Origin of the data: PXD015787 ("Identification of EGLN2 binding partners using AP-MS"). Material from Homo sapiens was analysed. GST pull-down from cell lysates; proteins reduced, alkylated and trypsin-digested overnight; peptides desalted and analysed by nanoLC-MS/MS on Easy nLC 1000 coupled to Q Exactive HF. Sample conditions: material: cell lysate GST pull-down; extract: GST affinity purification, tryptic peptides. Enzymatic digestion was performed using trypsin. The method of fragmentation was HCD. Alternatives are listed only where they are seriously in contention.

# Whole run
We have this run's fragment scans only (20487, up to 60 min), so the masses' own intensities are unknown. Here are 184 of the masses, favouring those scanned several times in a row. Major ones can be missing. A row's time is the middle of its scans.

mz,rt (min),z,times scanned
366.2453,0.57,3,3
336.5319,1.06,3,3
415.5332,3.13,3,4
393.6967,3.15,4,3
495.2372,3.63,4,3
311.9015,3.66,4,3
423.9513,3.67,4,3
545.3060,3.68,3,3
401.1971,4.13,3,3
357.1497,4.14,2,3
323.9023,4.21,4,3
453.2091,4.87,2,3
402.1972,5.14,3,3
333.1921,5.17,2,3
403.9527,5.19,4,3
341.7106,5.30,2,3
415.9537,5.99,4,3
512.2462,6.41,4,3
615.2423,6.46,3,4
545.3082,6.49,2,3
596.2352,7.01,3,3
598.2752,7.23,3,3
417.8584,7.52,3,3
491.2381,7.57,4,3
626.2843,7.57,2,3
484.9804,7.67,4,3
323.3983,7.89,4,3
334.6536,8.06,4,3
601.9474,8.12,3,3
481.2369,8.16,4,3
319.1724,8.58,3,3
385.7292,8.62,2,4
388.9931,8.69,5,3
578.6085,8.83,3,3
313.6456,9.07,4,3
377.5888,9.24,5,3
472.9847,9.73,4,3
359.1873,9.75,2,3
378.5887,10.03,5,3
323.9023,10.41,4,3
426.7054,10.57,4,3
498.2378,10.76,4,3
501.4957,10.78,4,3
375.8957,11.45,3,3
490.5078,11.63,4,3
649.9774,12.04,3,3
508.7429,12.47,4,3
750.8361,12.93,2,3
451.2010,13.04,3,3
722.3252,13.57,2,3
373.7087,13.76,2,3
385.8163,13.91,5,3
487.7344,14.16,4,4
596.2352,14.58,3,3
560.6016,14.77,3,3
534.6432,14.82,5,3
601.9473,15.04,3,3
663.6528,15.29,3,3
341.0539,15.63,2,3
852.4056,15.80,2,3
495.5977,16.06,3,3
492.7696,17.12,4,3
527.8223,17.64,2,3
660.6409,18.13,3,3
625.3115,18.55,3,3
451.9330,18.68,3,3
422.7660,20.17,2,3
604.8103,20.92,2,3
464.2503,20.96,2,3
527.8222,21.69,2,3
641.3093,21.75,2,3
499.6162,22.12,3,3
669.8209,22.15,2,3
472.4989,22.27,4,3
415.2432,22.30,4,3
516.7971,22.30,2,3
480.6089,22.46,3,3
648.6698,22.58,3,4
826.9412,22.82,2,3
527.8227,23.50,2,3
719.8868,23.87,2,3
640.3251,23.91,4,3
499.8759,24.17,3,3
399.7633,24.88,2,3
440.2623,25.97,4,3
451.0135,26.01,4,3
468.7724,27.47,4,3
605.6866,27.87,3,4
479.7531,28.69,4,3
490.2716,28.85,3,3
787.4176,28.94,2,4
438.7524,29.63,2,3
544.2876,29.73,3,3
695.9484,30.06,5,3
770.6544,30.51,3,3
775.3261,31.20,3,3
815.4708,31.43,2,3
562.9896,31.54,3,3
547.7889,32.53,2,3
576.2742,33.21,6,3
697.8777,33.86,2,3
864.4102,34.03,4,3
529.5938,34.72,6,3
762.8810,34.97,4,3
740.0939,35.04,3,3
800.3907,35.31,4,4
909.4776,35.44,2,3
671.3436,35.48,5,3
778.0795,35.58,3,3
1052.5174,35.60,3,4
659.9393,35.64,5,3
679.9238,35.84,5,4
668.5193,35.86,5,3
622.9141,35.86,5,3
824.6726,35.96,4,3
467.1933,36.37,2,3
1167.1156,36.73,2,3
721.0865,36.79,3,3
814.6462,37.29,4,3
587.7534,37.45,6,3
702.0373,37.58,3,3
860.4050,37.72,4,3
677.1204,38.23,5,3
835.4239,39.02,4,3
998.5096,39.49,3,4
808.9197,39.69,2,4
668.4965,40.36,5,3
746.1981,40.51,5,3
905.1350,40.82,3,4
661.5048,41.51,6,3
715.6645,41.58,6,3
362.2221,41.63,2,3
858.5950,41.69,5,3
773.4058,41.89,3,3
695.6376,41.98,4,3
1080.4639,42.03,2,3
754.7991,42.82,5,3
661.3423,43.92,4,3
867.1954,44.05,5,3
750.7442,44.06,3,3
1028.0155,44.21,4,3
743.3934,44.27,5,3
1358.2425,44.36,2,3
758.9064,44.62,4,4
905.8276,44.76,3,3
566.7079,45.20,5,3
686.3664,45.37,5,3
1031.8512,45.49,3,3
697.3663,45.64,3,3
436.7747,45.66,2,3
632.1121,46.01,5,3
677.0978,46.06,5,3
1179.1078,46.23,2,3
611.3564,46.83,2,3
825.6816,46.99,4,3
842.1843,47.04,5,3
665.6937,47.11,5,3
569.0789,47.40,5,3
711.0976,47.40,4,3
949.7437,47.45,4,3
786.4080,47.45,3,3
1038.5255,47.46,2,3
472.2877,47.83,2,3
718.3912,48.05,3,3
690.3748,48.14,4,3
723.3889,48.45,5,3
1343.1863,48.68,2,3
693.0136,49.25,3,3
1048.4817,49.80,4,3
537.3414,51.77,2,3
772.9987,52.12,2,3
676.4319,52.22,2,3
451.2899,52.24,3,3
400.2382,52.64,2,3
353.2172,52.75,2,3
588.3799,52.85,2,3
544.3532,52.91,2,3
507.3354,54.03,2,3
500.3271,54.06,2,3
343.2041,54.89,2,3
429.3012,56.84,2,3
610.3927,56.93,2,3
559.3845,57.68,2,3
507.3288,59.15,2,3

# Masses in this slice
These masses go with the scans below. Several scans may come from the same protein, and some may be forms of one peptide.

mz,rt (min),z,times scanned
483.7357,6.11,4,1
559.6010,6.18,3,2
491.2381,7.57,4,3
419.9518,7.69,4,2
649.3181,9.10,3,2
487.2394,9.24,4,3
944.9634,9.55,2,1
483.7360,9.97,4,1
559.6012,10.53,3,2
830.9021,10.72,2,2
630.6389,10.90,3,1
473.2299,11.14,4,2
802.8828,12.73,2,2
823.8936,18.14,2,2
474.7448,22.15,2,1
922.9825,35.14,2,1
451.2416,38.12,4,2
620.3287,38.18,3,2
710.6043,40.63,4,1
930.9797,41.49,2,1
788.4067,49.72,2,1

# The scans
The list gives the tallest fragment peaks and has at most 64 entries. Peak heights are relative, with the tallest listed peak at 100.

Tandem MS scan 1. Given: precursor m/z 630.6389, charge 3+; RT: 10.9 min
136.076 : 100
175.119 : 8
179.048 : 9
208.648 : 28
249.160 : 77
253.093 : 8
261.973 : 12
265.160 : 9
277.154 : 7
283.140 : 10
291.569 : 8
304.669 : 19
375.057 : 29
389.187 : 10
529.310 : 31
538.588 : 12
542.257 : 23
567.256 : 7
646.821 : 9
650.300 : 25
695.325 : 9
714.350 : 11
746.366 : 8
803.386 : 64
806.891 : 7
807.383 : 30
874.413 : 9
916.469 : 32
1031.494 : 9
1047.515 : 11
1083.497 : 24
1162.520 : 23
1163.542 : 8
Annotated peaks:
mz,ion
175.119,y(1) +R
529.310,y(4) +PKE
265.160,y(4)^2
746.366,y(6) +GC[Carbamidomethyl]
803.386,y(7) +G
916.469,y(8) +L
1047.515,y(9) +M
1162.520,y(10) +N[Deamidated]
650.300,y(11)^2 +H
714.350,y(12)^2 +K
807.383,y(14)^2 +AD
538.588,y(14)^3
277.154,b(2) +YI
249.160,a(2)
253.093,internal HN[Deamidated]
136.076,immonium Y
Suggested sequence: YIADKHN[Deamidated]MLGGC[Carbamidomethyl]PKER (confidence 98%)

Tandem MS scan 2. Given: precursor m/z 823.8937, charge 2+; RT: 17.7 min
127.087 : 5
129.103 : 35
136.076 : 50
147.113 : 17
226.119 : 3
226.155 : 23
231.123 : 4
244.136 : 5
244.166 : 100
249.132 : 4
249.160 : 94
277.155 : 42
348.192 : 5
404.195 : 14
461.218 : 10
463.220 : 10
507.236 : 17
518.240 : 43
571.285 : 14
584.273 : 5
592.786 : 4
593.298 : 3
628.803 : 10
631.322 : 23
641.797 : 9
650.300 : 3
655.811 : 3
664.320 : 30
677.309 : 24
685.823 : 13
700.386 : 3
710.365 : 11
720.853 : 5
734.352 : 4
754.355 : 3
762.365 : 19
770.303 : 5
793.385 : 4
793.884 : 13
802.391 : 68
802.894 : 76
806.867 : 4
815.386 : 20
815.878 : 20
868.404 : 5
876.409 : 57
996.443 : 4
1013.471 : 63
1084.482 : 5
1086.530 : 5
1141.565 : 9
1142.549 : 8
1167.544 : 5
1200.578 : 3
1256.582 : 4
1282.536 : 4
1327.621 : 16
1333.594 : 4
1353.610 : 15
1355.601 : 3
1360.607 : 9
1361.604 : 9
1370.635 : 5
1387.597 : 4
Against scan 1, this peptide measures about 243.12 Da lighter. The peaks in common include that scan's b(2). Moved by the same mass, divided by the ion's charge: that scan's y(12)^2 to 592.786 (y(10)^2 here), y(14)^2 to 685.823 (y(12)^2 here).
Annotated peaks:
mz,ion
147.113,y(1) +K
244.166,y(2) +P
404.195,y(3) +C[Carbamidomethyl]
461.218,y(4) +G
518.240,y(5) +G
631.322,y(6) +L
762.365,y(7) +M
876.409,y(8) +N
1013.471,y(9) +H
507.236,y(9)^2
592.786,y(10)^2 +K[Carbamyl]
650.300,y(11)^2 +D
1370.635,y(12) +A
685.823,y(12)^2
277.155,b(2) +YI
348.192,b(3) +A
463.220,b(4) +D
129.103,y(1)-18
226.155,y(2)-18
996.443,y(9)-17
1167.544,y(10)-17
584.273,y(10)-17^2
1353.610,y(12)-17
677.309,y(12)-17^2
754.355,b(6)-17
868.404,b(7)-17
249.160,a(2)
815.386,precursor-17^2
136.076,immonium Y
Suggested sequence: YIADK[Carbamyl]HNMLGGC[Carbamidomethyl]PK (confidence 90%)

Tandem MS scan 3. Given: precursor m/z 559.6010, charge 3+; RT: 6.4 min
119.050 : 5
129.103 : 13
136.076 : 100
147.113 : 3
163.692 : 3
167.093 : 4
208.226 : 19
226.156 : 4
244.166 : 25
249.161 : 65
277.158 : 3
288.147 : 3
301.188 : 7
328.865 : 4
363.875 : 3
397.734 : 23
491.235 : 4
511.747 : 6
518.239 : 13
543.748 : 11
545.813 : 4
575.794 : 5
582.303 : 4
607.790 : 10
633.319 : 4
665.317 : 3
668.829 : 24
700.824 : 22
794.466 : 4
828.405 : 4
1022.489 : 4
Relative to scan 2, the neutral mass is about 30.01 Da heavier. The peaks in common include that scan's b(2), y(1), y(2) and y(5). Moved by the same mass, divided by the ion's charge: that scan's y(10)^2 to 607.790, y(11)^2 to 665.317, y(12)^2 to 700.824.
Annotated peaks:
mz,ion
147.113,y(1) +K
244.166,y(2) +P
518.239,y(5) +GGC[Carbamidomethyl]
543.748,y(9)^2
607.790,y(10)^2 +K
665.317,y(11)^2 +D
700.824,y(12)^2 +A
277.158,b(2) +YI
129.103,y(1)-18
226.156,y(2)-18
828.405,y(8)-64
1022.489,y(9)-64
511.747,y(9)-64^2
575.794,y(10)-64^2
668.829,y(12)-64^2
249.161,a(2)
136.076,immonium Y
Suggested sequence: YIADKH[Carbamidomethyl]NM[Oxidation]LGGC[Carbamidomethyl]PK (confidence 60%) / YIADK[Carbamidomethyl]HNM[Oxidation]LGGC[Carbamidomethyl]PK (confidence 10%)
The peaks do not settle the modification site.

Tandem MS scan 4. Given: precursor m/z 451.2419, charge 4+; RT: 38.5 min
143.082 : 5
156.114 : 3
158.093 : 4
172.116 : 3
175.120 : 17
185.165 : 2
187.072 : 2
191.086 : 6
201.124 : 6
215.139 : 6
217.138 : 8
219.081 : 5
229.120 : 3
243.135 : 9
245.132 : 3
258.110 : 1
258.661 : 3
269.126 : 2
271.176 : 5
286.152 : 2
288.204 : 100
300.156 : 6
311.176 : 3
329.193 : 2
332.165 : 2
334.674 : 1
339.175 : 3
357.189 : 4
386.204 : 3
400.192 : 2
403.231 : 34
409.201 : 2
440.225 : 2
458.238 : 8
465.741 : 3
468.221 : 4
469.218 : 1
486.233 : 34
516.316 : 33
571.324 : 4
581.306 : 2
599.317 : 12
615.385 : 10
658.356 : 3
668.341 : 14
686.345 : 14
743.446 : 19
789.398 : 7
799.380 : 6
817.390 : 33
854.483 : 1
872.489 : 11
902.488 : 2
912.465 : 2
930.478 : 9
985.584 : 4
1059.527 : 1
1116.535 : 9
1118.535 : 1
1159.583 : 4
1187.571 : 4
Annotated peaks:
mz,ion
175.120,y(1) +R
288.204,y(2) +I
403.231,y(3) +D
516.316,y(4) +L
258.661,y(4)^2
615.385,y(5) +V
743.446,y(7) +GA
872.489,y(8) +E
286.152,b(2) +ER
357.189,b(3) +A
486.233,b(4) +E
599.317,b(5) +I
686.345,b(6) +S
817.390,b(7) +M
409.201,b(7)^2
930.478,b(8) +L
465.741,b(8)^2
1059.527,b(9) +E
1116.535,b(10) +G
1187.571,b(11) +A
158.093,y(1)-17
271.176,y(2)-17
386.204,y(3)-17
854.483,y(8)-18
269.126,b(2)-17
339.175,b(3)-18
468.221,b(4)-18
581.306,b(5)-18
668.341,b(6)-18
334.674,b(6)-18^2
799.380,b(7)-18
400.192,b(7)-18^2
912.465,b(8)-18
329.193,a(3)
458.238,a(4)
571.324,a(5)
658.356,a(6)
789.398,a(7)
1159.583,a(11)
187.072,internal EG
191.086,internal SM-28
201.124,internal IS
215.139,internal EI-28
217.138,internal ML-28
219.081,internal SM
229.120,internal LD
243.135,internal EI
245.132,internal ML
258.110,internal EGA
300.156,internal LEG
332.165,internal ISM
Suggested sequence: ERAEISMLEGAVLDIR (confidence 99%)

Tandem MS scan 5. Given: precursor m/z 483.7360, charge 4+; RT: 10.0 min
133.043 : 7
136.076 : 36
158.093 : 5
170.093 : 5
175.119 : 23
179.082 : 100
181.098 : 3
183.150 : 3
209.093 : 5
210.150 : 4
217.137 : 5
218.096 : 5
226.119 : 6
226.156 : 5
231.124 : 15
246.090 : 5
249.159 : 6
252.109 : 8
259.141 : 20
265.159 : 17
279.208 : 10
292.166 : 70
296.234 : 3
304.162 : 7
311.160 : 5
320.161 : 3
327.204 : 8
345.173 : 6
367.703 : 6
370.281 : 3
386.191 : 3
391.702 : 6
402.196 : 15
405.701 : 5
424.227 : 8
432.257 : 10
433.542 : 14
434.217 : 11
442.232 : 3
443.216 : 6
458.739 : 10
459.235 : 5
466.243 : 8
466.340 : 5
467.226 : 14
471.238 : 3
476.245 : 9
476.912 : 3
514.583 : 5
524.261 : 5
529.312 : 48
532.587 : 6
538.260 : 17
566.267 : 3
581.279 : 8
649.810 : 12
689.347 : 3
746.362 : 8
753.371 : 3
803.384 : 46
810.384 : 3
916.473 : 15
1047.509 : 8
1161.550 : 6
Compared with scan 2, the neutral mass is about 285.14 Da heavier. Shifted by that mass: that scan's y(1) to 432.257 (y(3) here), y(2) to 529.312 (y(4) here), y(3) to 689.347 (y(5) here), y(4) to 746.362 (y(6) here), y(5) to 803.384 (y(7) here).
Annotated peaks:
mz,ion
175.119,y(1) +R
304.162,y(2) +E
432.257,y(3) +K
529.312,y(4) +P
265.159,y(4)^2
689.347,y(5) +C[Carbamidomethyl]
345.173,y(5)^2
746.362,y(6) +G
803.384,y(7) +G
402.196,y(7)^2
916.473,y(8) +L
458.739,y(8)^2
1047.509,y(9) +M
524.261,y(9)^2
1161.550,y(10) +N
581.279,y(10)^2
649.810,y(11)^2 +H
433.542,y(11)^3
476.245,y(12)^3 +K
514.583,y(13)^3 +D
538.260,y(14)^3 +A
320.161,b(2) +[Carbamyl]-YI
386.191,b(6)^2
443.216,b(7)^2 +N
158.093,y(1)-17
753.371,b(6)-18
179.082,a(1)
292.166,a(2)
218.096,internal NM-28
226.156,internal PK
246.090,internal NM
252.109,internal HN
133.043,immonium C(cam)
136.076,immonium Y
Suggested sequence: [Carbamyl]-YIADKHNMLGGC[Carbamidomethyl]PKER (confidence 85%)

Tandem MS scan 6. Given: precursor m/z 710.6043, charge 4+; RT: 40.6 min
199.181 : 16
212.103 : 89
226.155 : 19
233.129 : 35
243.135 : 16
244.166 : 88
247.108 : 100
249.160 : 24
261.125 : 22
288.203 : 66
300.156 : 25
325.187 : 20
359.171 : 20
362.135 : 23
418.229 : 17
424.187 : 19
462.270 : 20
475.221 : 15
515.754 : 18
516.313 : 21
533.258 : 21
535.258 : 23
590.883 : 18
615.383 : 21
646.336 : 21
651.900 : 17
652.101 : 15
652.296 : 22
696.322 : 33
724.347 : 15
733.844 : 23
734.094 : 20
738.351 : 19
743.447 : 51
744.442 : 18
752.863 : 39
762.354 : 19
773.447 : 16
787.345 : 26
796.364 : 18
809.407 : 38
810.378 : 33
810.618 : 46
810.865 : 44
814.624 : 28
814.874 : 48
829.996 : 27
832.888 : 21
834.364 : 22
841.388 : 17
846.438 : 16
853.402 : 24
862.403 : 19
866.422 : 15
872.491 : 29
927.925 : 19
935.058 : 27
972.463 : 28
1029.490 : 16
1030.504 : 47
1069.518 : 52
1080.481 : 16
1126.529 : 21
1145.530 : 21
Annotated peaks:
mz,ion
288.203,y(2) +IR
516.313,y(4) +LD
615.383,y(5) +V
743.447,y(7) +GA
872.491,y(8) +E
762.354,b(13)^2
862.403,b(15)^2 +IS
927.925,b(16)^2 +M
810.378,b(14)-17^2
853.402,b(15)-18^2
Suggested sequence: [Carbamyl]-HNMLGGC[Carbamidomethyl]PKERAEISMLEGAVLDIR (confidence 30%) / HNMLGGC[Carbamidomethyl]PK[Carbamyl]ERAEISMLEGAVLDIR (confidence 5%)
The peaks do not settle the modification site.

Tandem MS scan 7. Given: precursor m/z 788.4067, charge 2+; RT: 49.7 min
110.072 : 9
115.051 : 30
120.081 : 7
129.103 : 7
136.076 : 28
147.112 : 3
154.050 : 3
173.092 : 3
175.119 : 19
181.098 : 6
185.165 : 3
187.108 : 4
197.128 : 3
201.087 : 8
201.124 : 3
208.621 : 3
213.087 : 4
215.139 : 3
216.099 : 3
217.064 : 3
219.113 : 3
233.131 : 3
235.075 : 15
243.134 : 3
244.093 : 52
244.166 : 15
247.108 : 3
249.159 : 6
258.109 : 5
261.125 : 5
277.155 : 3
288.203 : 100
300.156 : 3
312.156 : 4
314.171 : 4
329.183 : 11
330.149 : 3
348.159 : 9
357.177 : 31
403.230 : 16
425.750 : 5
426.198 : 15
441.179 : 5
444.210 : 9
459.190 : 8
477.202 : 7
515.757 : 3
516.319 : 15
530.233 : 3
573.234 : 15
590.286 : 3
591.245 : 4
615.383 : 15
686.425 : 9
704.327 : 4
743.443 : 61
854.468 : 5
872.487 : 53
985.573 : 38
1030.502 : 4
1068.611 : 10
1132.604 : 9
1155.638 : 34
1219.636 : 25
Against scan 4, this peptide measures about 226.14 Da lighter. Recurring here: that scan's y(1), y(2), y(3), y(4), y(5), y(7) and y(8). Shifted by that mass: that scan's b(7) to 591.245 (b(5) here), b(8) to 704.327 (b(6) here).
Annotated peaks:
mz,ion
175.119,y(1) +R
288.203,y(2) +I
403.230,y(3) +D
516.319,y(4) +L
615.383,y(5) +V
686.425,y(6) +A
743.443,y(7) +G
872.487,y(8) +E
985.573,y(9) +L
1132.604,y(10) +M[Oxidation]
1219.636,y(11) +S
115.051,b(1) +[Carbamyl]-A
244.093,b(2) +E
357.177,b(3) +I
444.210,b(4) +S
591.245,b(5) +M[Oxidation]
704.327,b(6) +L
854.468,y(8)-18
1068.611,y(10)-64
1155.638,y(11)-64
426.198,b(4)-18
573.234,b(5)-18
216.099,a(2)
329.183,a(3)
201.124,internal IS
215.139,internal EI-28
217.064,internal SM[Oxidation]-18
233.131,internal M[Oxidation]L-28
235.075,internal SM[Oxidation]
243.134,internal EI
258.109,internal EGA
261.125,internal M[Oxidation]L
300.156,internal LEG
330.149,internal ISM[Oxidation]-18
348.159,internal ISM[Oxidation]
477.202,internal EISM[Oxidation]
Suggested sequence: [Carbamyl]-AEISM[Oxidation]LEGAVLDIR (confidence 85%)

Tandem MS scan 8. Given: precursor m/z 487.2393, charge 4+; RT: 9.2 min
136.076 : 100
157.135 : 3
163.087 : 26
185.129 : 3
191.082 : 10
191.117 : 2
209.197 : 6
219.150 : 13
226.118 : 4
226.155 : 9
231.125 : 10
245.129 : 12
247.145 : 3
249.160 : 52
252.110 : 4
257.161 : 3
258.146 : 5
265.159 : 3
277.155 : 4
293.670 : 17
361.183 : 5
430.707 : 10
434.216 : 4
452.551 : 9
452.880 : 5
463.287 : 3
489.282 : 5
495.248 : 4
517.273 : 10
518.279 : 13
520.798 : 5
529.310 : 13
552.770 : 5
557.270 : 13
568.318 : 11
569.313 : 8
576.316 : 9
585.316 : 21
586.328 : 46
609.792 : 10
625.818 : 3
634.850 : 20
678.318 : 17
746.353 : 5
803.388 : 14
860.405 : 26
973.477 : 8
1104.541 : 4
Compared with scan 1, the neutral mass is about 56.03 Da heavier. Shared peaks include scan 1's b(2). Shifted by that mass, divided by the ion's charge: scan 1's y(11)^2 to 678.318, y(14)^3 to 557.270.
Annotated peaks:
mz,ion
361.183,y(2) +E[Carbamidomethyl]R
489.282,y(3) +K
586.328,y(4) +P
293.670,y(4)^2
746.353,y(5) +C[Carbamidomethyl]
803.388,y(6) +G
860.405,y(7) +G
430.707,y(7)^2
973.477,y(8) +L
1104.541,y(9) +M
552.770,y(9)^2
609.792,y(10)^2 +N
678.318,y(11)^2 +H
452.551,y(11)^3
495.248,y(12)^3 +K
557.270,y(14)^3 +AD
277.155,b(2) +YI
568.318,y(4)-18
569.313,y(4)-17
249.160,a(2)
157.135,internal IA-28
185.129,internal IA
226.155,internal PK
252.110,internal HN
136.076,immonium Y
Suggested sequence: YIADKHNMLGGC[Carbamidomethyl]PKE[Carbamidomethyl]R (confidence 65%) / YIADKHNMLGGC[Carbamidomethyl]PK[Carbamidomethyl]ER (confidence 10%)
The peaks do not settle the modification site.

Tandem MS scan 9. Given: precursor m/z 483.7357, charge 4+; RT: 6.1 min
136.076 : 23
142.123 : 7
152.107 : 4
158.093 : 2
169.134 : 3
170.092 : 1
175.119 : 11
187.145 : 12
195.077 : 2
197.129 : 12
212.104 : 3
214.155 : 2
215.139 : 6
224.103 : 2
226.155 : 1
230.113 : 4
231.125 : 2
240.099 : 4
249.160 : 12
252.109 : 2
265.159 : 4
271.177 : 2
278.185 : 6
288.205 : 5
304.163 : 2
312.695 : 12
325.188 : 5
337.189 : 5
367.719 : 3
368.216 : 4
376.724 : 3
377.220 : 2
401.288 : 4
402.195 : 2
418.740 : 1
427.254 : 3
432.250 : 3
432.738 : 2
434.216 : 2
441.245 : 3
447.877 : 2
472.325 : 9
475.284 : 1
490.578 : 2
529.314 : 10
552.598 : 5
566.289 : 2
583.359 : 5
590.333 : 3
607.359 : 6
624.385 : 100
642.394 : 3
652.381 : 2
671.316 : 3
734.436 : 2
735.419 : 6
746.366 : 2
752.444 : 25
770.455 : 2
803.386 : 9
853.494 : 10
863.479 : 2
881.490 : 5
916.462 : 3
Annotated peaks: no assignments
Suggested sequence: not identified

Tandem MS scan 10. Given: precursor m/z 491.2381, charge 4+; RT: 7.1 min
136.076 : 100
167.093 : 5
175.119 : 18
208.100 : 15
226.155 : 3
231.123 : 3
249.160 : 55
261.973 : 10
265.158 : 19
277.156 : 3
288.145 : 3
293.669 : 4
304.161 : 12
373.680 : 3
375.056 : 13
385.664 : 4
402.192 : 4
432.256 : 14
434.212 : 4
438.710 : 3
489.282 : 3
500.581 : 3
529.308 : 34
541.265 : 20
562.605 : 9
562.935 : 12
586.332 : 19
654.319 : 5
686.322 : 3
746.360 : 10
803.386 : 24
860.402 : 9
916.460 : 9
Annotated peaks:
mz,ion
175.119,y(1) +R
304.161,y(2) +E
489.282,y(3) +K[Carbamidomethyl]
586.332,y(4) +P
293.669,y(4)^2
746.360,y(5) +C[Carbamidomethyl]
373.680,y(5)^2
803.386,y(6) +G
402.192,y(6)^2
860.402,y(7) +G
686.322,y(11)^2
500.581,y(12)^3 +K
562.605,y(14)^3 +AD
277.156,b(2) +YI
654.319,y(11)-64^2
249.160,a(2)
136.076,immonium Y
562.935,y(14)^3+i
Suggested sequence: YIADKHNM[Oxidation]LGGC[Carbamidomethyl]PK[Carbamidomethyl]ER (confidence 35%) / YIADKH[Carbamidomethyl]NM[Oxidation]LGGC[Carbamidomethyl]PKER (confidence 20%) / [Carbamidomethyl]-YIADKHNM[Oxidation]LGGC[Carbamidomethyl]PKER (confidence 10%) / YIADK[Carbamidomethyl]HNM[Oxidation]LGGC[Carbamidomethyl]PKER (confidence 5%)
The peaks do not settle the modification site.

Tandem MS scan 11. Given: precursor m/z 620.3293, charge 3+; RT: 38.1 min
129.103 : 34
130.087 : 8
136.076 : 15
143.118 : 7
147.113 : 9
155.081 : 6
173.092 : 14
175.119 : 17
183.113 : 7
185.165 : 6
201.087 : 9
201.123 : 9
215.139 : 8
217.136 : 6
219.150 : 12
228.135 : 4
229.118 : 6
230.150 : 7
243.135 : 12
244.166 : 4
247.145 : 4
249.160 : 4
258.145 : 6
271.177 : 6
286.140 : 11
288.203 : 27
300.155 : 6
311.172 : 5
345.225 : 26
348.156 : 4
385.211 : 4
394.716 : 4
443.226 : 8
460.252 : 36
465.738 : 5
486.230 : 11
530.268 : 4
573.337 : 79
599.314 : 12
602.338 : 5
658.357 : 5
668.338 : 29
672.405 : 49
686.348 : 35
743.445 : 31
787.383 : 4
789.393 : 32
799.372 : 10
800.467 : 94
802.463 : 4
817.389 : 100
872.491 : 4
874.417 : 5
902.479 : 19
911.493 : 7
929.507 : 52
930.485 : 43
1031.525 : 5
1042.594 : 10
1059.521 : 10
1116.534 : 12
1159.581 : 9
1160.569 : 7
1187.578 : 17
Compared with scan 4, the neutral mass is about 57.03 Da heavier. Recurring here: that scan's b(7), b(8), b(8)^2, b(9), b(10), b(11), y(1) and y(2). Moved by the same mass: scan 4's y(3) to 460.252, y(4) to 573.337, y(5) to 672.405, y(7) to 800.467, y(8) to 929.507.
Annotated peaks:
mz,ion
175.119,y(1) +R
288.203,y(2) +I
460.252,y(3) +D[Carbamidomethyl]
573.337,y(4) +L
672.405,y(5) +V
743.445,y(6) +A
800.467,y(7) +G
929.507,y(8) +E
1042.594,y(9) +L
486.230,b(4)
599.314,b(5) +I
686.348,b(6) +S
817.389,b(7) +M
930.485,b(8) +L
465.738,b(8)^2
1059.521,b(9) +E
530.268,b(9)^2
1116.534,b(10) +G
1187.578,b(11) +A
271.177,y(2)-17
443.226,y(3)-17
911.493,y(8)-18
668.338,b(6)-18
799.372,b(7)-18
658.357,a(6)
789.393,a(7)
902.479,a(8)
1031.525,a(9)
1159.581,a(11)
173.092,internal AE-28
183.113,internal IS-18
201.087,internal AE
201.123,internal IS
215.139,internal EI-28
228.135,internal GAV
243.135,internal EI
258.145,internal LD[Carbamidomethyl]-28
286.140,internal LD[Carbamidomethyl]
300.155,internal LEG
385.211,internal VLD[Carbamidomethyl]
Suggested sequence: ERAEISMLEGAVLD[Carbamidomethyl]IR (confidence 75%)

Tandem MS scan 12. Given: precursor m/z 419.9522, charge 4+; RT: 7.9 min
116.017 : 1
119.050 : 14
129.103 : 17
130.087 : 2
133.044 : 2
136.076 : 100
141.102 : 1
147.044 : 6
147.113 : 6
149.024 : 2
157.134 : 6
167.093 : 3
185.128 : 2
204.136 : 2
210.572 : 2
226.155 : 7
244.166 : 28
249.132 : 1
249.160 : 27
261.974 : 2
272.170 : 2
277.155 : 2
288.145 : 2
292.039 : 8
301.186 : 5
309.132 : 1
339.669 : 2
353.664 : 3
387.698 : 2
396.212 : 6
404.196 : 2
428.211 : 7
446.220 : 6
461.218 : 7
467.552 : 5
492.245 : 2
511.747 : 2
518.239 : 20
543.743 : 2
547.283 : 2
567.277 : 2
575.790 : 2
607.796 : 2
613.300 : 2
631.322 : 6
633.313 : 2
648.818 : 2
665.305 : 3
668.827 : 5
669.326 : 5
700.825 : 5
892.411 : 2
Compared with scan 2, this peptide measures about 30.01 Da heavier. Recurring here: that scan's b(2), y(1), y(2), y(3), y(4), y(5) and y(6). Moved by the same mass, divided by the ion's charge: that scan's y(10)^2 to 607.796, y(11)^2 to 665.305, y(12)^2 to 700.825.
Annotated peaks:
mz,ion
147.113,y(1) +K
244.166,y(2) +P
404.196,y(3) +C[Carbamidomethyl]
461.218,y(4) +G
518.239,y(5) +G
631.322,y(6) +L
543.743,y(9)^2 +H[Carbamidomethyl]NM[Oxidation]
607.796,y(10)^2 +K
665.305,y(11)^2 +D
700.825,y(12)^2 +A
467.552,y(12)^3
277.155,b(2) +YI
129.103,y(1)-18
130.087,y(1)-17
226.155,y(2)-18
511.747,y(9)-64^2
575.790,y(10)-64^2
668.827,y(12)-64^2
249.160,a(2)
157.134,internal IA-28
185.128,internal IA
309.132,internal H[Carbamidomethyl]N
133.044,immonium C(cam)
136.076,immonium Y
669.326,y(12)-64^2+i
Suggested sequence: YIADKH[Carbamidomethyl]NM[Oxidation]LGGC[Carbamidomethyl]PK (confidence 65%) / YIADK[Carbamidomethyl]HNM[Oxidation]LGGC[Carbamidomethyl]PK (confidence 10%)
The peaks do not settle the modification site.

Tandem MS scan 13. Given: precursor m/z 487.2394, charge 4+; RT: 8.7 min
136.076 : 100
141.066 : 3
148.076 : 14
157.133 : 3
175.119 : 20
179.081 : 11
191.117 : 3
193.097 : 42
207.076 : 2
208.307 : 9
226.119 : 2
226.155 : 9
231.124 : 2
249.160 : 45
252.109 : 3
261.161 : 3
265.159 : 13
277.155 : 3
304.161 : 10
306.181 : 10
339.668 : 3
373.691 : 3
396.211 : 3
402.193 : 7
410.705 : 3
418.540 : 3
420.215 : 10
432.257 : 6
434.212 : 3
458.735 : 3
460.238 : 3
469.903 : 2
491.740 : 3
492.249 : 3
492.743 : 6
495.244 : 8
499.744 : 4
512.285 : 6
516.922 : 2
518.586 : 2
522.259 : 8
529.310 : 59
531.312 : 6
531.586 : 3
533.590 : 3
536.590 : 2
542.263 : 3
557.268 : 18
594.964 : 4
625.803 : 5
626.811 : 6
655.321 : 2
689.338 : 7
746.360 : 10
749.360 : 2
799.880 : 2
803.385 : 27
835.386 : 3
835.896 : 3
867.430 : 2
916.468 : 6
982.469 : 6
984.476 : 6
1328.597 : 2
Annotated peaks:
mz,ion
175.119,y(1) +R
304.161,y(2) +E
432.257,y(3) +K
529.310,y(4) +P
265.159,y(4)^2
689.338,y(5) +C[Carbamidomethyl]
746.360,y(6) +G
803.385,y(7) +G
402.193,y(7)^2
916.468,y(8) +L
458.735,y(8)^2
495.244,y(12)^3
799.880,y(13)^2 +D
533.590,y(13)^3
557.268,y(14)^3 +A
594.964,y(15)^3 +I
277.155,b(2) +YI
512.285,y(4)-17
249.160,a(2)
226.155,internal PK
252.109,internal HN
136.076,immonium Y
Suggested sequence: YIADK[Carbamidomethyl]HNMLGGC[Carbamidomethyl]PKER (confidence 25%) / YIADKH[Carbamidomethyl]NMLGGC[Carbamidomethyl]PKER (confidence 25%) / YIAD[Carbamidomethyl]KHNMLGGC[Carbamidomethyl]PKER (confidence 15%) / YIADKHNM[Carbamidomethyl]LGGC[Carbamidomethyl]PKER (confidence 5%)
The peaks do not settle the modification site.

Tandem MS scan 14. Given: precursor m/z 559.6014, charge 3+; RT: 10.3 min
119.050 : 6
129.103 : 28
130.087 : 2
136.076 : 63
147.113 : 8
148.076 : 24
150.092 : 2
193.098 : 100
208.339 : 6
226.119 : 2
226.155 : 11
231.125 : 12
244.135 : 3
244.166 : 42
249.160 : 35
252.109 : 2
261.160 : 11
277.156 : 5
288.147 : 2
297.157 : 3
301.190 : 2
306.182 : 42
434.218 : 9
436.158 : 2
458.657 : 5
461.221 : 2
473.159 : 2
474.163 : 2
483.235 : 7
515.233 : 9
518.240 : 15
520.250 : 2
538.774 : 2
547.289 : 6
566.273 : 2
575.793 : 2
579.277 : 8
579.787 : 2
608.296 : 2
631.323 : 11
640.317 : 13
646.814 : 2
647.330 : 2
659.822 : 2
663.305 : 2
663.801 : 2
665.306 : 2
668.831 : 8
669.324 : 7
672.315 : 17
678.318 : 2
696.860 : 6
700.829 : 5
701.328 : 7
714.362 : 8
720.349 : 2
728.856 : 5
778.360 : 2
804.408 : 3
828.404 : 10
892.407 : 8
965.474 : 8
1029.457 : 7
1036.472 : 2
Compared with scan 2, the neutral mass is about 30.01 Da heavier. Shared peaks include that scan's y(1), y(2), y(4), y(5) and y(6).
Annotated peaks:
mz,ion
147.113,y(1) +K
244.166,y(2) +P
461.221,y(4) +GC[Carbamidomethyl]
518.240,y(5) +G
631.323,y(6) +L
778.360,y(7) +M[Oxidation]
892.407,y(8) +N
1029.457,y(9) +H
515.233,y(9)^2
579.277,y(10)^2 +K
672.315,y(12)^2 +AD
728.856,y(13)^2 +I
129.103,y(1)-18
130.087,y(1)-17
226.155,y(2)-18
714.362,y(7)-64
828.404,y(8)-64
483.235,y(9)-64^2
640.317,y(12)-64^2
663.305,y(12)-18^2
663.801,y(12)-17^2
696.860,y(13)-64^2
720.349,y(13)-17^2
193.098,a(1)
306.182,a(2)
252.109,internal HN
136.076,immonium Y
Suggested sequence: [Carbamidomethyl]-YIADKHNM[Oxidation]LGGC[Carbamidomethyl]PK (confidence 55%) / YIAD[Carbamidomethyl]KHNM[Oxidation]LGGC[Carbamidomethyl]PK (confidence 25%) / YIADK[Carbamidomethyl]HNM[Oxidation]LGGC[Carbamidomethyl]PK (confidence 5%)
The peaks do not settle the modification site.

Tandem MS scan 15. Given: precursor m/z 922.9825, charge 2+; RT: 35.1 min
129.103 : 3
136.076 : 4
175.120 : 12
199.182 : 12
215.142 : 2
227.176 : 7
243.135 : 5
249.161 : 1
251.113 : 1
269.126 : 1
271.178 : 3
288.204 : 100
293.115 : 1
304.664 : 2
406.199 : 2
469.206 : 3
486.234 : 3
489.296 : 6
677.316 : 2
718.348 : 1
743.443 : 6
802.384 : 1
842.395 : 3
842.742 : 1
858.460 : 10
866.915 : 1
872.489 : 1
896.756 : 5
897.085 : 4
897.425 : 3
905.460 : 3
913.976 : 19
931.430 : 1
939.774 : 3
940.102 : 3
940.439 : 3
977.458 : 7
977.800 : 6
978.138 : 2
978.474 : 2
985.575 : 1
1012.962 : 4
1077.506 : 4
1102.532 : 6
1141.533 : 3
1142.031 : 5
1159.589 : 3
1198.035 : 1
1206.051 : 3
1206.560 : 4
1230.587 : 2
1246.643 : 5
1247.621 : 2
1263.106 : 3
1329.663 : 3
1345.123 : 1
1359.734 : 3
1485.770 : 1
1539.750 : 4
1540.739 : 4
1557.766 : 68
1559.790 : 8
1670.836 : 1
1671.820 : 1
Annotated peaks: no assignments
Suggested sequence: no reliable match

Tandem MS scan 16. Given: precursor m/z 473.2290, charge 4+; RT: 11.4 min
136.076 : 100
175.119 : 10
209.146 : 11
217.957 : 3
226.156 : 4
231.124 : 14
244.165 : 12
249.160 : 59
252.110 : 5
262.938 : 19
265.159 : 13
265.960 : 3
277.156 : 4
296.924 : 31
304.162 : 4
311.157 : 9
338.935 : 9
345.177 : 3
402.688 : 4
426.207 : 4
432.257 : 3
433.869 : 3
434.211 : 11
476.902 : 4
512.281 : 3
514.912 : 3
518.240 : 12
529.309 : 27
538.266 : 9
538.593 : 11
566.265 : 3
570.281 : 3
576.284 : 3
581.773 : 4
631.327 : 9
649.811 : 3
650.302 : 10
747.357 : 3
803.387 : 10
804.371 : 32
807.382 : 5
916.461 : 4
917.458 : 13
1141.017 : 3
The same neutral mass and time as scan 1, whose b(2), y(4), y(4)^2, y(7), y(8), y(11)^2, y(14)^2 and y(14)^3 are here too. So this is probably the same peptide, though this scan can't settle it alone.
Annotated peaks: no assignments
Suggested sequence: no peptide assigned

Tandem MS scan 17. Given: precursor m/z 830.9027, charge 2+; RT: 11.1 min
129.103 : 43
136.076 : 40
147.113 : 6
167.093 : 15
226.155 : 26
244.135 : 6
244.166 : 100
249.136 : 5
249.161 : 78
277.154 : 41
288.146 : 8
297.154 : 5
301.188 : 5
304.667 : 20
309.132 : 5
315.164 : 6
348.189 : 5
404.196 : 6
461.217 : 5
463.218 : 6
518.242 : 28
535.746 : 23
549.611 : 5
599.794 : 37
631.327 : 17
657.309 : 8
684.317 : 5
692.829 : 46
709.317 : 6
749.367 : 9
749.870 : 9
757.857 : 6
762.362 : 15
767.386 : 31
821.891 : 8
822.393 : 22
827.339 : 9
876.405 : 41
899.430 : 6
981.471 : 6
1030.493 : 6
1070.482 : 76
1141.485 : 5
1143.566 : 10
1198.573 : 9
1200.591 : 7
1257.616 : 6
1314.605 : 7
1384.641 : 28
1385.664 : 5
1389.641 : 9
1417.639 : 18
Compared with scan 2, this peptide measures about 14.02 Da heavier. The peaks in common include that scan's y(1), y(2), y(3), y(4), y(5), y(6), y(7) and y(8). Shifted by that mass, divided by the ion's charge: scan 2's y(10)^2 to 599.794, y(11)^2 to 657.309, y(12) to 1384.641, y(12)^2 to 692.829.
Annotated peaks:
mz,ion
147.113,y(1) +K
244.166,y(2) +P
404.196,y(3) +C[Carbamidomethyl]
461.217,y(4) +G
518.242,y(5) +G
631.327,y(6) +L
762.362,y(7) +M
876.405,y(8) +N
1070.482,y(9) +H[Carbamidomethyl]
535.746,y(9)^2
1198.573,y(10) +K
599.794,y(10)^2
657.309,y(11)^2 +D
1384.641,y(12) +A
692.829,y(12)^2
749.367,y(13)^2 +I
277.154,b(2) +YI
348.189,b(3) +A
463.218,b(4) +D
899.430,b(7) +KH[Carbamidomethyl]N
1030.493,b(8) +M
1143.566,b(9) +L
1200.591,b(10) +G
1257.616,b(11) +G
1417.639,b(12) +C[Carbamidomethyl]
709.317,b(12)^2
757.857,b(13)^2 +P
129.103,y(1)-18
226.155,y(2)-18
684.317,y(12)-17^2
767.386,b(6)-18
249.161,a(2)
1389.641,a(12)
821.891,precursor-18^2
822.393,precursor-17^2
309.132,internal H[Carbamidomethyl]N
315.164,internal ADK
136.076,immonium Y
749.870,y(13)^2+i
Suggested sequence: YIADKH[Carbamidomethyl]NMLGGC[Carbamidomethyl]PK (confidence 90%)

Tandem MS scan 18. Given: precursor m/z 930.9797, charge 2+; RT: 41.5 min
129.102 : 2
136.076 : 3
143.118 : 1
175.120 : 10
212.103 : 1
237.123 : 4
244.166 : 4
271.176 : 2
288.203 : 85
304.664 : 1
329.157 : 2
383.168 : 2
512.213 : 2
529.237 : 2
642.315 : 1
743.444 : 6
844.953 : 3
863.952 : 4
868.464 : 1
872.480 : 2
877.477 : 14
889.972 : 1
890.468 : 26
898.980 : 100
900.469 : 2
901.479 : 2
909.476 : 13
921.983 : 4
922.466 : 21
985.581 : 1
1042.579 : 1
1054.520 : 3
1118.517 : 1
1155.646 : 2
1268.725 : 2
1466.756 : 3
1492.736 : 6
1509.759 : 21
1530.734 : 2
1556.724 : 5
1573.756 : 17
Relative to scan 7, this peptide measures about 285.15 Da heavier. Recurring here: scan 7's y(1), y(2), y(7), y(8) and y(9). Shifted by that mass: scan 7's b(2) to 529.237 (b(4) here), b(3) to 642.315 (b(5) here).
Annotated peaks:
mz,ion
175.120,y(1) +R
288.203,y(2) +I
743.444,y(7)
872.480,y(8) +E
985.581,y(9) +L
844.953,y(15)^2
329.157,b(2) +[Carbamyl]-ER
529.237,b(4) +AE
642.315,b(5) +I
1118.517,b(9)
1573.756,b(14)
271.176,y(2)-17
1155.646,y(11)-64
1268.725,y(12)-64
383.168,b(3)-17
512.213,b(4)-17
1054.520,b(9)-64
1509.759,b(14)-64
1556.724,b(14)-17
898.980,precursor-64^2
921.983,precursor-18^2
922.466,precursor-17^2
Suggested sequence: [Carbamyl]-ERAEISM[Oxidation]LEGAVLDIR (confidence 90%)

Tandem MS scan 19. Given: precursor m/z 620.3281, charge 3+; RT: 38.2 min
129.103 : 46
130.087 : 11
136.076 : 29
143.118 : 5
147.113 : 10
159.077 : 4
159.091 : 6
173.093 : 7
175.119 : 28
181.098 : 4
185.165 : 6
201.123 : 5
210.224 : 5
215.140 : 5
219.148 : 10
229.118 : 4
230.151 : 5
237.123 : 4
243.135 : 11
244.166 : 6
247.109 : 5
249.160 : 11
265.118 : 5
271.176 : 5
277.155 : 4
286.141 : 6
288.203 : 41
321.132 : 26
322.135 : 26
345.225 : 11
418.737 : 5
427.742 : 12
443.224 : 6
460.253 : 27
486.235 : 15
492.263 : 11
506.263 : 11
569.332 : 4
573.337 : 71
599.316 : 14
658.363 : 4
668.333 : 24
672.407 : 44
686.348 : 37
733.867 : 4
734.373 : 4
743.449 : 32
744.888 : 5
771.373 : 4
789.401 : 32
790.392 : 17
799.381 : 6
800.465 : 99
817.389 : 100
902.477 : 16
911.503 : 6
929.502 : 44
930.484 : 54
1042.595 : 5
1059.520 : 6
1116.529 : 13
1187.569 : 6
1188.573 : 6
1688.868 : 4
Relative to scan 4, this peptide measures about 57.02 Da heavier. The peaks in common include scan 4's b(6), b(7), b(8), b(9), b(10), b(11), y(1) and y(2). Shifted by that mass: scan 4's y(3) to 460.253, y(4) to 573.337, y(5) to 672.407, y(7) to 800.465, y(8) to 929.502.
Annotated peaks:
mz,ion
175.119,y(1) +R
288.203,y(2) +I
460.253,y(3) +D[Carbamidomethyl]
573.337,y(4) +L
672.407,y(5) +V
743.449,y(6) +A
800.465,y(7) +G
929.502,y(8) +E
1042.595,y(9) +L
486.235,b(4)
599.316,b(5) +I
686.348,b(6) +S
817.389,b(7) +M
930.484,b(8) +L
1059.520,b(9) +E
1116.529,b(10) +G
1187.569,b(11) +A
271.176,y(2)-17
443.224,y(3)-17
911.503,y(8)-18
668.333,b(6)-18
799.381,b(7)-18
902.477,a(8)
201.123,internal IS
215.140,internal EI-28
243.135,internal EI
286.141,internal LD[Carbamidomethyl]
1188.573,b(11)+i
Suggested sequence: ERAEISMLEGAVLD[Carbamidomethyl]IR (confidence 75%)

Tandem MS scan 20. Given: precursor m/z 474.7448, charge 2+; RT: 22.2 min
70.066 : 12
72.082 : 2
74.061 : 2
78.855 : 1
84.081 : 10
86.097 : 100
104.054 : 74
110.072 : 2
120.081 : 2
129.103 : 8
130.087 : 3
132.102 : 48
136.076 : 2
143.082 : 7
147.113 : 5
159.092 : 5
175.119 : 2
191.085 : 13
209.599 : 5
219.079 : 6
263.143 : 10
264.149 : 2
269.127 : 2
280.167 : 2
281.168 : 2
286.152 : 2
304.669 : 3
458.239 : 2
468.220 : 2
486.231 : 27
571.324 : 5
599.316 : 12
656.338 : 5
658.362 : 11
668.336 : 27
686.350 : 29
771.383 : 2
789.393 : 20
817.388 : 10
Against scan 4, this peptide measures about 853.46 Da lighter. Recurring here: scan 4's b(2), b(4), b(5), b(6) and b(7).
Annotated peaks:
mz,ion
132.102,y(1) +L
263.143,y(2) +M
286.152,b(2) +ER
486.231,b(4) +AE
599.316,b(5) +I
686.350,b(6) +S
817.388,b(7) +M
269.127,b(2)-17
468.220,b(4)-18
668.336,b(6)-18
458.239,a(4)
571.324,a(5)
789.393,a(7)
191.085,internal SM-28
219.079,internal SM
86.097,immonium L/I
104.054,immonium M
Suggested sequence: ERAEISML (confidence 98%)

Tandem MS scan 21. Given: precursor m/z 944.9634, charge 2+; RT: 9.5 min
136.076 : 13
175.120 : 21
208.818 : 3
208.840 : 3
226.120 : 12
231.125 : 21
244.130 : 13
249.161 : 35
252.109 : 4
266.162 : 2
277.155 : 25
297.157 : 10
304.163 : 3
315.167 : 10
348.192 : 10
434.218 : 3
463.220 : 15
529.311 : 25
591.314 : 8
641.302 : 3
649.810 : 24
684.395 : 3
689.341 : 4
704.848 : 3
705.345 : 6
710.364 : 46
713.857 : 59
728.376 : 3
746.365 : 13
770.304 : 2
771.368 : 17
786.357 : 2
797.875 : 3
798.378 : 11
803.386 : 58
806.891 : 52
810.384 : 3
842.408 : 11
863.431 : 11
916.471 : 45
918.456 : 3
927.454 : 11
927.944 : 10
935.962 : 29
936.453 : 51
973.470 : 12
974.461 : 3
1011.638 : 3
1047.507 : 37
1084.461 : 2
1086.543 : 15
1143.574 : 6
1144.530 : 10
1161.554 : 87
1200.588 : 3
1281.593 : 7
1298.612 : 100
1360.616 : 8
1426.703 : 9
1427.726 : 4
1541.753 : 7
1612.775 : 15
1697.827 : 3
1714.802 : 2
Relative to scan 1, this peptide measures about 0.98 Da lighter. Recurring here: scan 1's b(2), y(1), y(4), y(6), y(7), y(8) and y(9). Shifted by that mass, divided by the ion's charge: scan 1's y(10) to 1161.554, y(11)^2 to 649.810, y(12)^2 to 713.857, y(14)^2 to 806.891.
Annotated peaks:
mz,ion
175.120,y(1) +R
304.163,y(2) +E
529.311,y(4) +PK
689.341,y(5) +C[Carbamidomethyl]
746.365,y(6) +G
803.386,y(7) +G
916.471,y(8) +L
1047.507,y(9) +M
1161.554,y(10) +N
1298.612,y(11) +H
649.810,y(11)^2
1426.703,y(12) +K
713.857,y(12)^2
771.368,y(13)^2 +D
1612.775,y(14) +A
806.891,y(14)^2
863.431,y(15)^2 +I
277.155,b(2) +YI
348.192,b(3) +A
463.220,b(4) +D
591.314,b(5) +K
728.376,b(6) +H
842.408,b(7) +N
1086.543,b(9) +ML
1143.574,b(10) +G
1200.588,b(11) +G
1360.616,b(12) +C[Carbamidomethyl]
1714.802,b(15) +PKE
786.357,y(7)-17
1144.530,y(10)-17
1281.593,y(11)-17
641.302,y(11)-17^2
704.848,y(12)-18^2
705.345,y(12)-17^2
798.378,y(14)-17^2
710.364,b(6)-18
249.161,a(2)
935.962,precursor-18^2
936.453,precursor-17^2
244.130,internal DK
252.109,internal HN
266.162,internal KH
315.167,internal ADK
136.076,immonium Y
Suggested sequence: YIADKHNMLGGC[Carbamidomethyl]PKER (confidence 99%)

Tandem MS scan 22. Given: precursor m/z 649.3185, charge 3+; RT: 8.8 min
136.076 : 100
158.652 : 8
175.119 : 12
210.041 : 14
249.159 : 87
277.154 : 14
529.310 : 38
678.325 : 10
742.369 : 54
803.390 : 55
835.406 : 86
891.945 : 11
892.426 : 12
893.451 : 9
Annotated peaks:
mz,ion
175.119,y(1) +R
529.310,y(4) +PKE
803.390,y(7) +GGC[Carbamidomethyl]
678.325,y(11)^2
742.369,y(12)^2 +K
835.406,y(14)^2 +AD
891.945,y(15)^2 +I
277.154,b(2) +YI
249.159,a(2)
136.076,immonium Y
Suggested sequence: YIADKH[Carbamidomethyl]NMLGGC[Carbamidomethyl]PKER (confidence 25%) / YIADK[Carbamidomethyl]HNMLGGC[Carbamidomethyl]PKER (confidence 5%) / YIADKHNM[Carbamidomethyl]LGGC[Carbamidomethyl]PKER (confidence 5%)
The peaks do not settle the modification site.

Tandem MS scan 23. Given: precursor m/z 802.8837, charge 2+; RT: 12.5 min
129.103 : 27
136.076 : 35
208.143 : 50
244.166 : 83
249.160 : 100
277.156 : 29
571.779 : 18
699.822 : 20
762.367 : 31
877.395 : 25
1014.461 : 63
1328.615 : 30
Compared with scan 17, the neutral mass is about 56.04 Da lighter. Recurring here: that scan's b(2), y(2) and y(7). Shifted by that mass, divided by the ion's charge: that scan's y(9) to 1014.461, y(10)^2 to 571.779, y(12) to 1328.615.
Annotated peaks:
mz,ion
244.166,y(2) +PK
762.367,y(7)
877.395,y(8) +N[Deamidated]
1014.461,y(9) +H
571.779,y(10)^2 +K
1328.615,y(12) +AD
277.156,b(2) +YI
129.103,y(1)-18
249.160,a(2)
136.076,immonium Y
Suggested sequence: YIADKHN[Deamidated]MLGGC[Carbamidomethyl]PK (confidence 90%)

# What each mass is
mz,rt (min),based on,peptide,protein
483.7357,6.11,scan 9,not assigned,-
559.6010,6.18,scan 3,YIADKH[Carbamidomethyl]NM[Oxidation]LGGC[Carbamidomethyl]PK (uncertain),"Glutathione S-transferase class-mu 26 kDa isozyme (P08515), if the peptide is right"
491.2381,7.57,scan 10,YIADKHNM[Oxidation]LGGC[Carbamidomethyl]PK[Carbamidomethyl]ER (only a guess),"Glutathione S-transferase class-mu 26 kDa isozyme (P08515), if the peptide is right"
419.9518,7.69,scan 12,YIADKH[Carbamidomethyl]NM[Oxidation]LGGC[Carbamidomethyl]PK (uncertain),"Glutathione S-transferase class-mu 26 kDa isozyme (P08515), if the peptide is right"
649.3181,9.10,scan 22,YIADKH[Carbamidomethyl]NMLGGC[Carbamidomethyl]PKER (only a guess),"Glutathione S-transferase class-mu 26 kDa isozyme (P08515), if the peptide is right"
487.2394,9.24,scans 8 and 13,YIADKHNMLGGC[Carbamidomethyl]PKE[Carbamidomethyl]R (uncertain),"Glutathione S-transferase class-mu 26 kDa isozyme (P08515), if the peptide is right"
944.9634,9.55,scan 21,YIADKHNMLGGC[Carbamidomethyl]PKER,Glutathione S-transferase class-mu 26 kDa isozyme (P08515)
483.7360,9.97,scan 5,[Carbamyl]-YIADKHNMLGGC[Carbamidomethyl]PKER,Glutathione S-transferase class-mu 26 kDa isozyme (P08515)
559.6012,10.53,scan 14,[Carbamidomethyl]-YIADKHNM[Oxidation]LGGC[Carbamidomethyl]PK (site uncertain),Glutathione S-transferase class-mu 26 kDa isozyme (P08515)
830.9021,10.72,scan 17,YIADKH[Carbamidomethyl]NMLGGC[Carbamidomethyl]PK,Glutathione S-transferase class-mu 26 kDa isozyme (P08515)
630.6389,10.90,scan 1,YIADKHN[Deamidated]MLGGC[Carbamidomethyl]PKER,Glutathione S-transferase class-mu 26 kDa isozyme (P08515)
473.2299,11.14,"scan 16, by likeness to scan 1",YIADKHN[Deamidated]MLGGC[Carbamidomethyl]PKER,Glutathione S-transferase class-mu 26 kDa isozyme (P08515)
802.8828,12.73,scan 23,YIADKHN[Deamidated]MLGGC[Carbamidomethyl]PK,Glutathione S-transferase class-mu 26 kDa isozyme (P08515)
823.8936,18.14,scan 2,YIADK[Carbamyl]HNMLGGC[Carbamidomethyl]PK,Glutathione S-transferase class-mu 26 kDa isozyme (P08515)
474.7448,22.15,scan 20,ERAEISML,Glutathione S-transferase class-mu 26 kDa isozyme (P08515)
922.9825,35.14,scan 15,not assigned,-
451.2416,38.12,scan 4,ERAEISMLEGAVLDIR,Glutathione S-transferase class-mu 26 kDa isozyme (P08515)
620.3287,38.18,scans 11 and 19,ERAEISMLEGAVLD[Carbamidomethyl]IR (uncertain),"Glutathione S-transferase class-mu 26 kDa isozyme (P08515), if the peptide is right"
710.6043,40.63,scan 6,[Carbamyl]-HNMLGGC[Carbamidomethyl]PKERAEISMLEGAVLDIR (only a guess),"Glutathione S-transferase class-mu 26 kDa isozyme (P08515), if the peptide is right"
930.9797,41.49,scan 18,[Carbamyl]-ERAEISM[Oxidation]LEGAVLDIR,Glutathione S-transferase class-mu 26 kDa isozyme (P08515)
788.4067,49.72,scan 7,[Carbamyl]-AEISM[Oxidation]LEGAVLDIR,Glutathione S-transferase class-mu 26 kDa isozyme (P08515)

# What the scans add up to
- Scans 1, 2, 4, 5, 7, 14, 17, 18, 20, 21 and 23: 5 peptides of Glutathione S-transferase class-mu 26 kDa isozyme (P08515, Schistosoma japonicum). These scans cover residues 74-103 of its 218 residues. Scans 3, 6, 8, 10, 11, 12, 13, 19 and 22 may belong here too.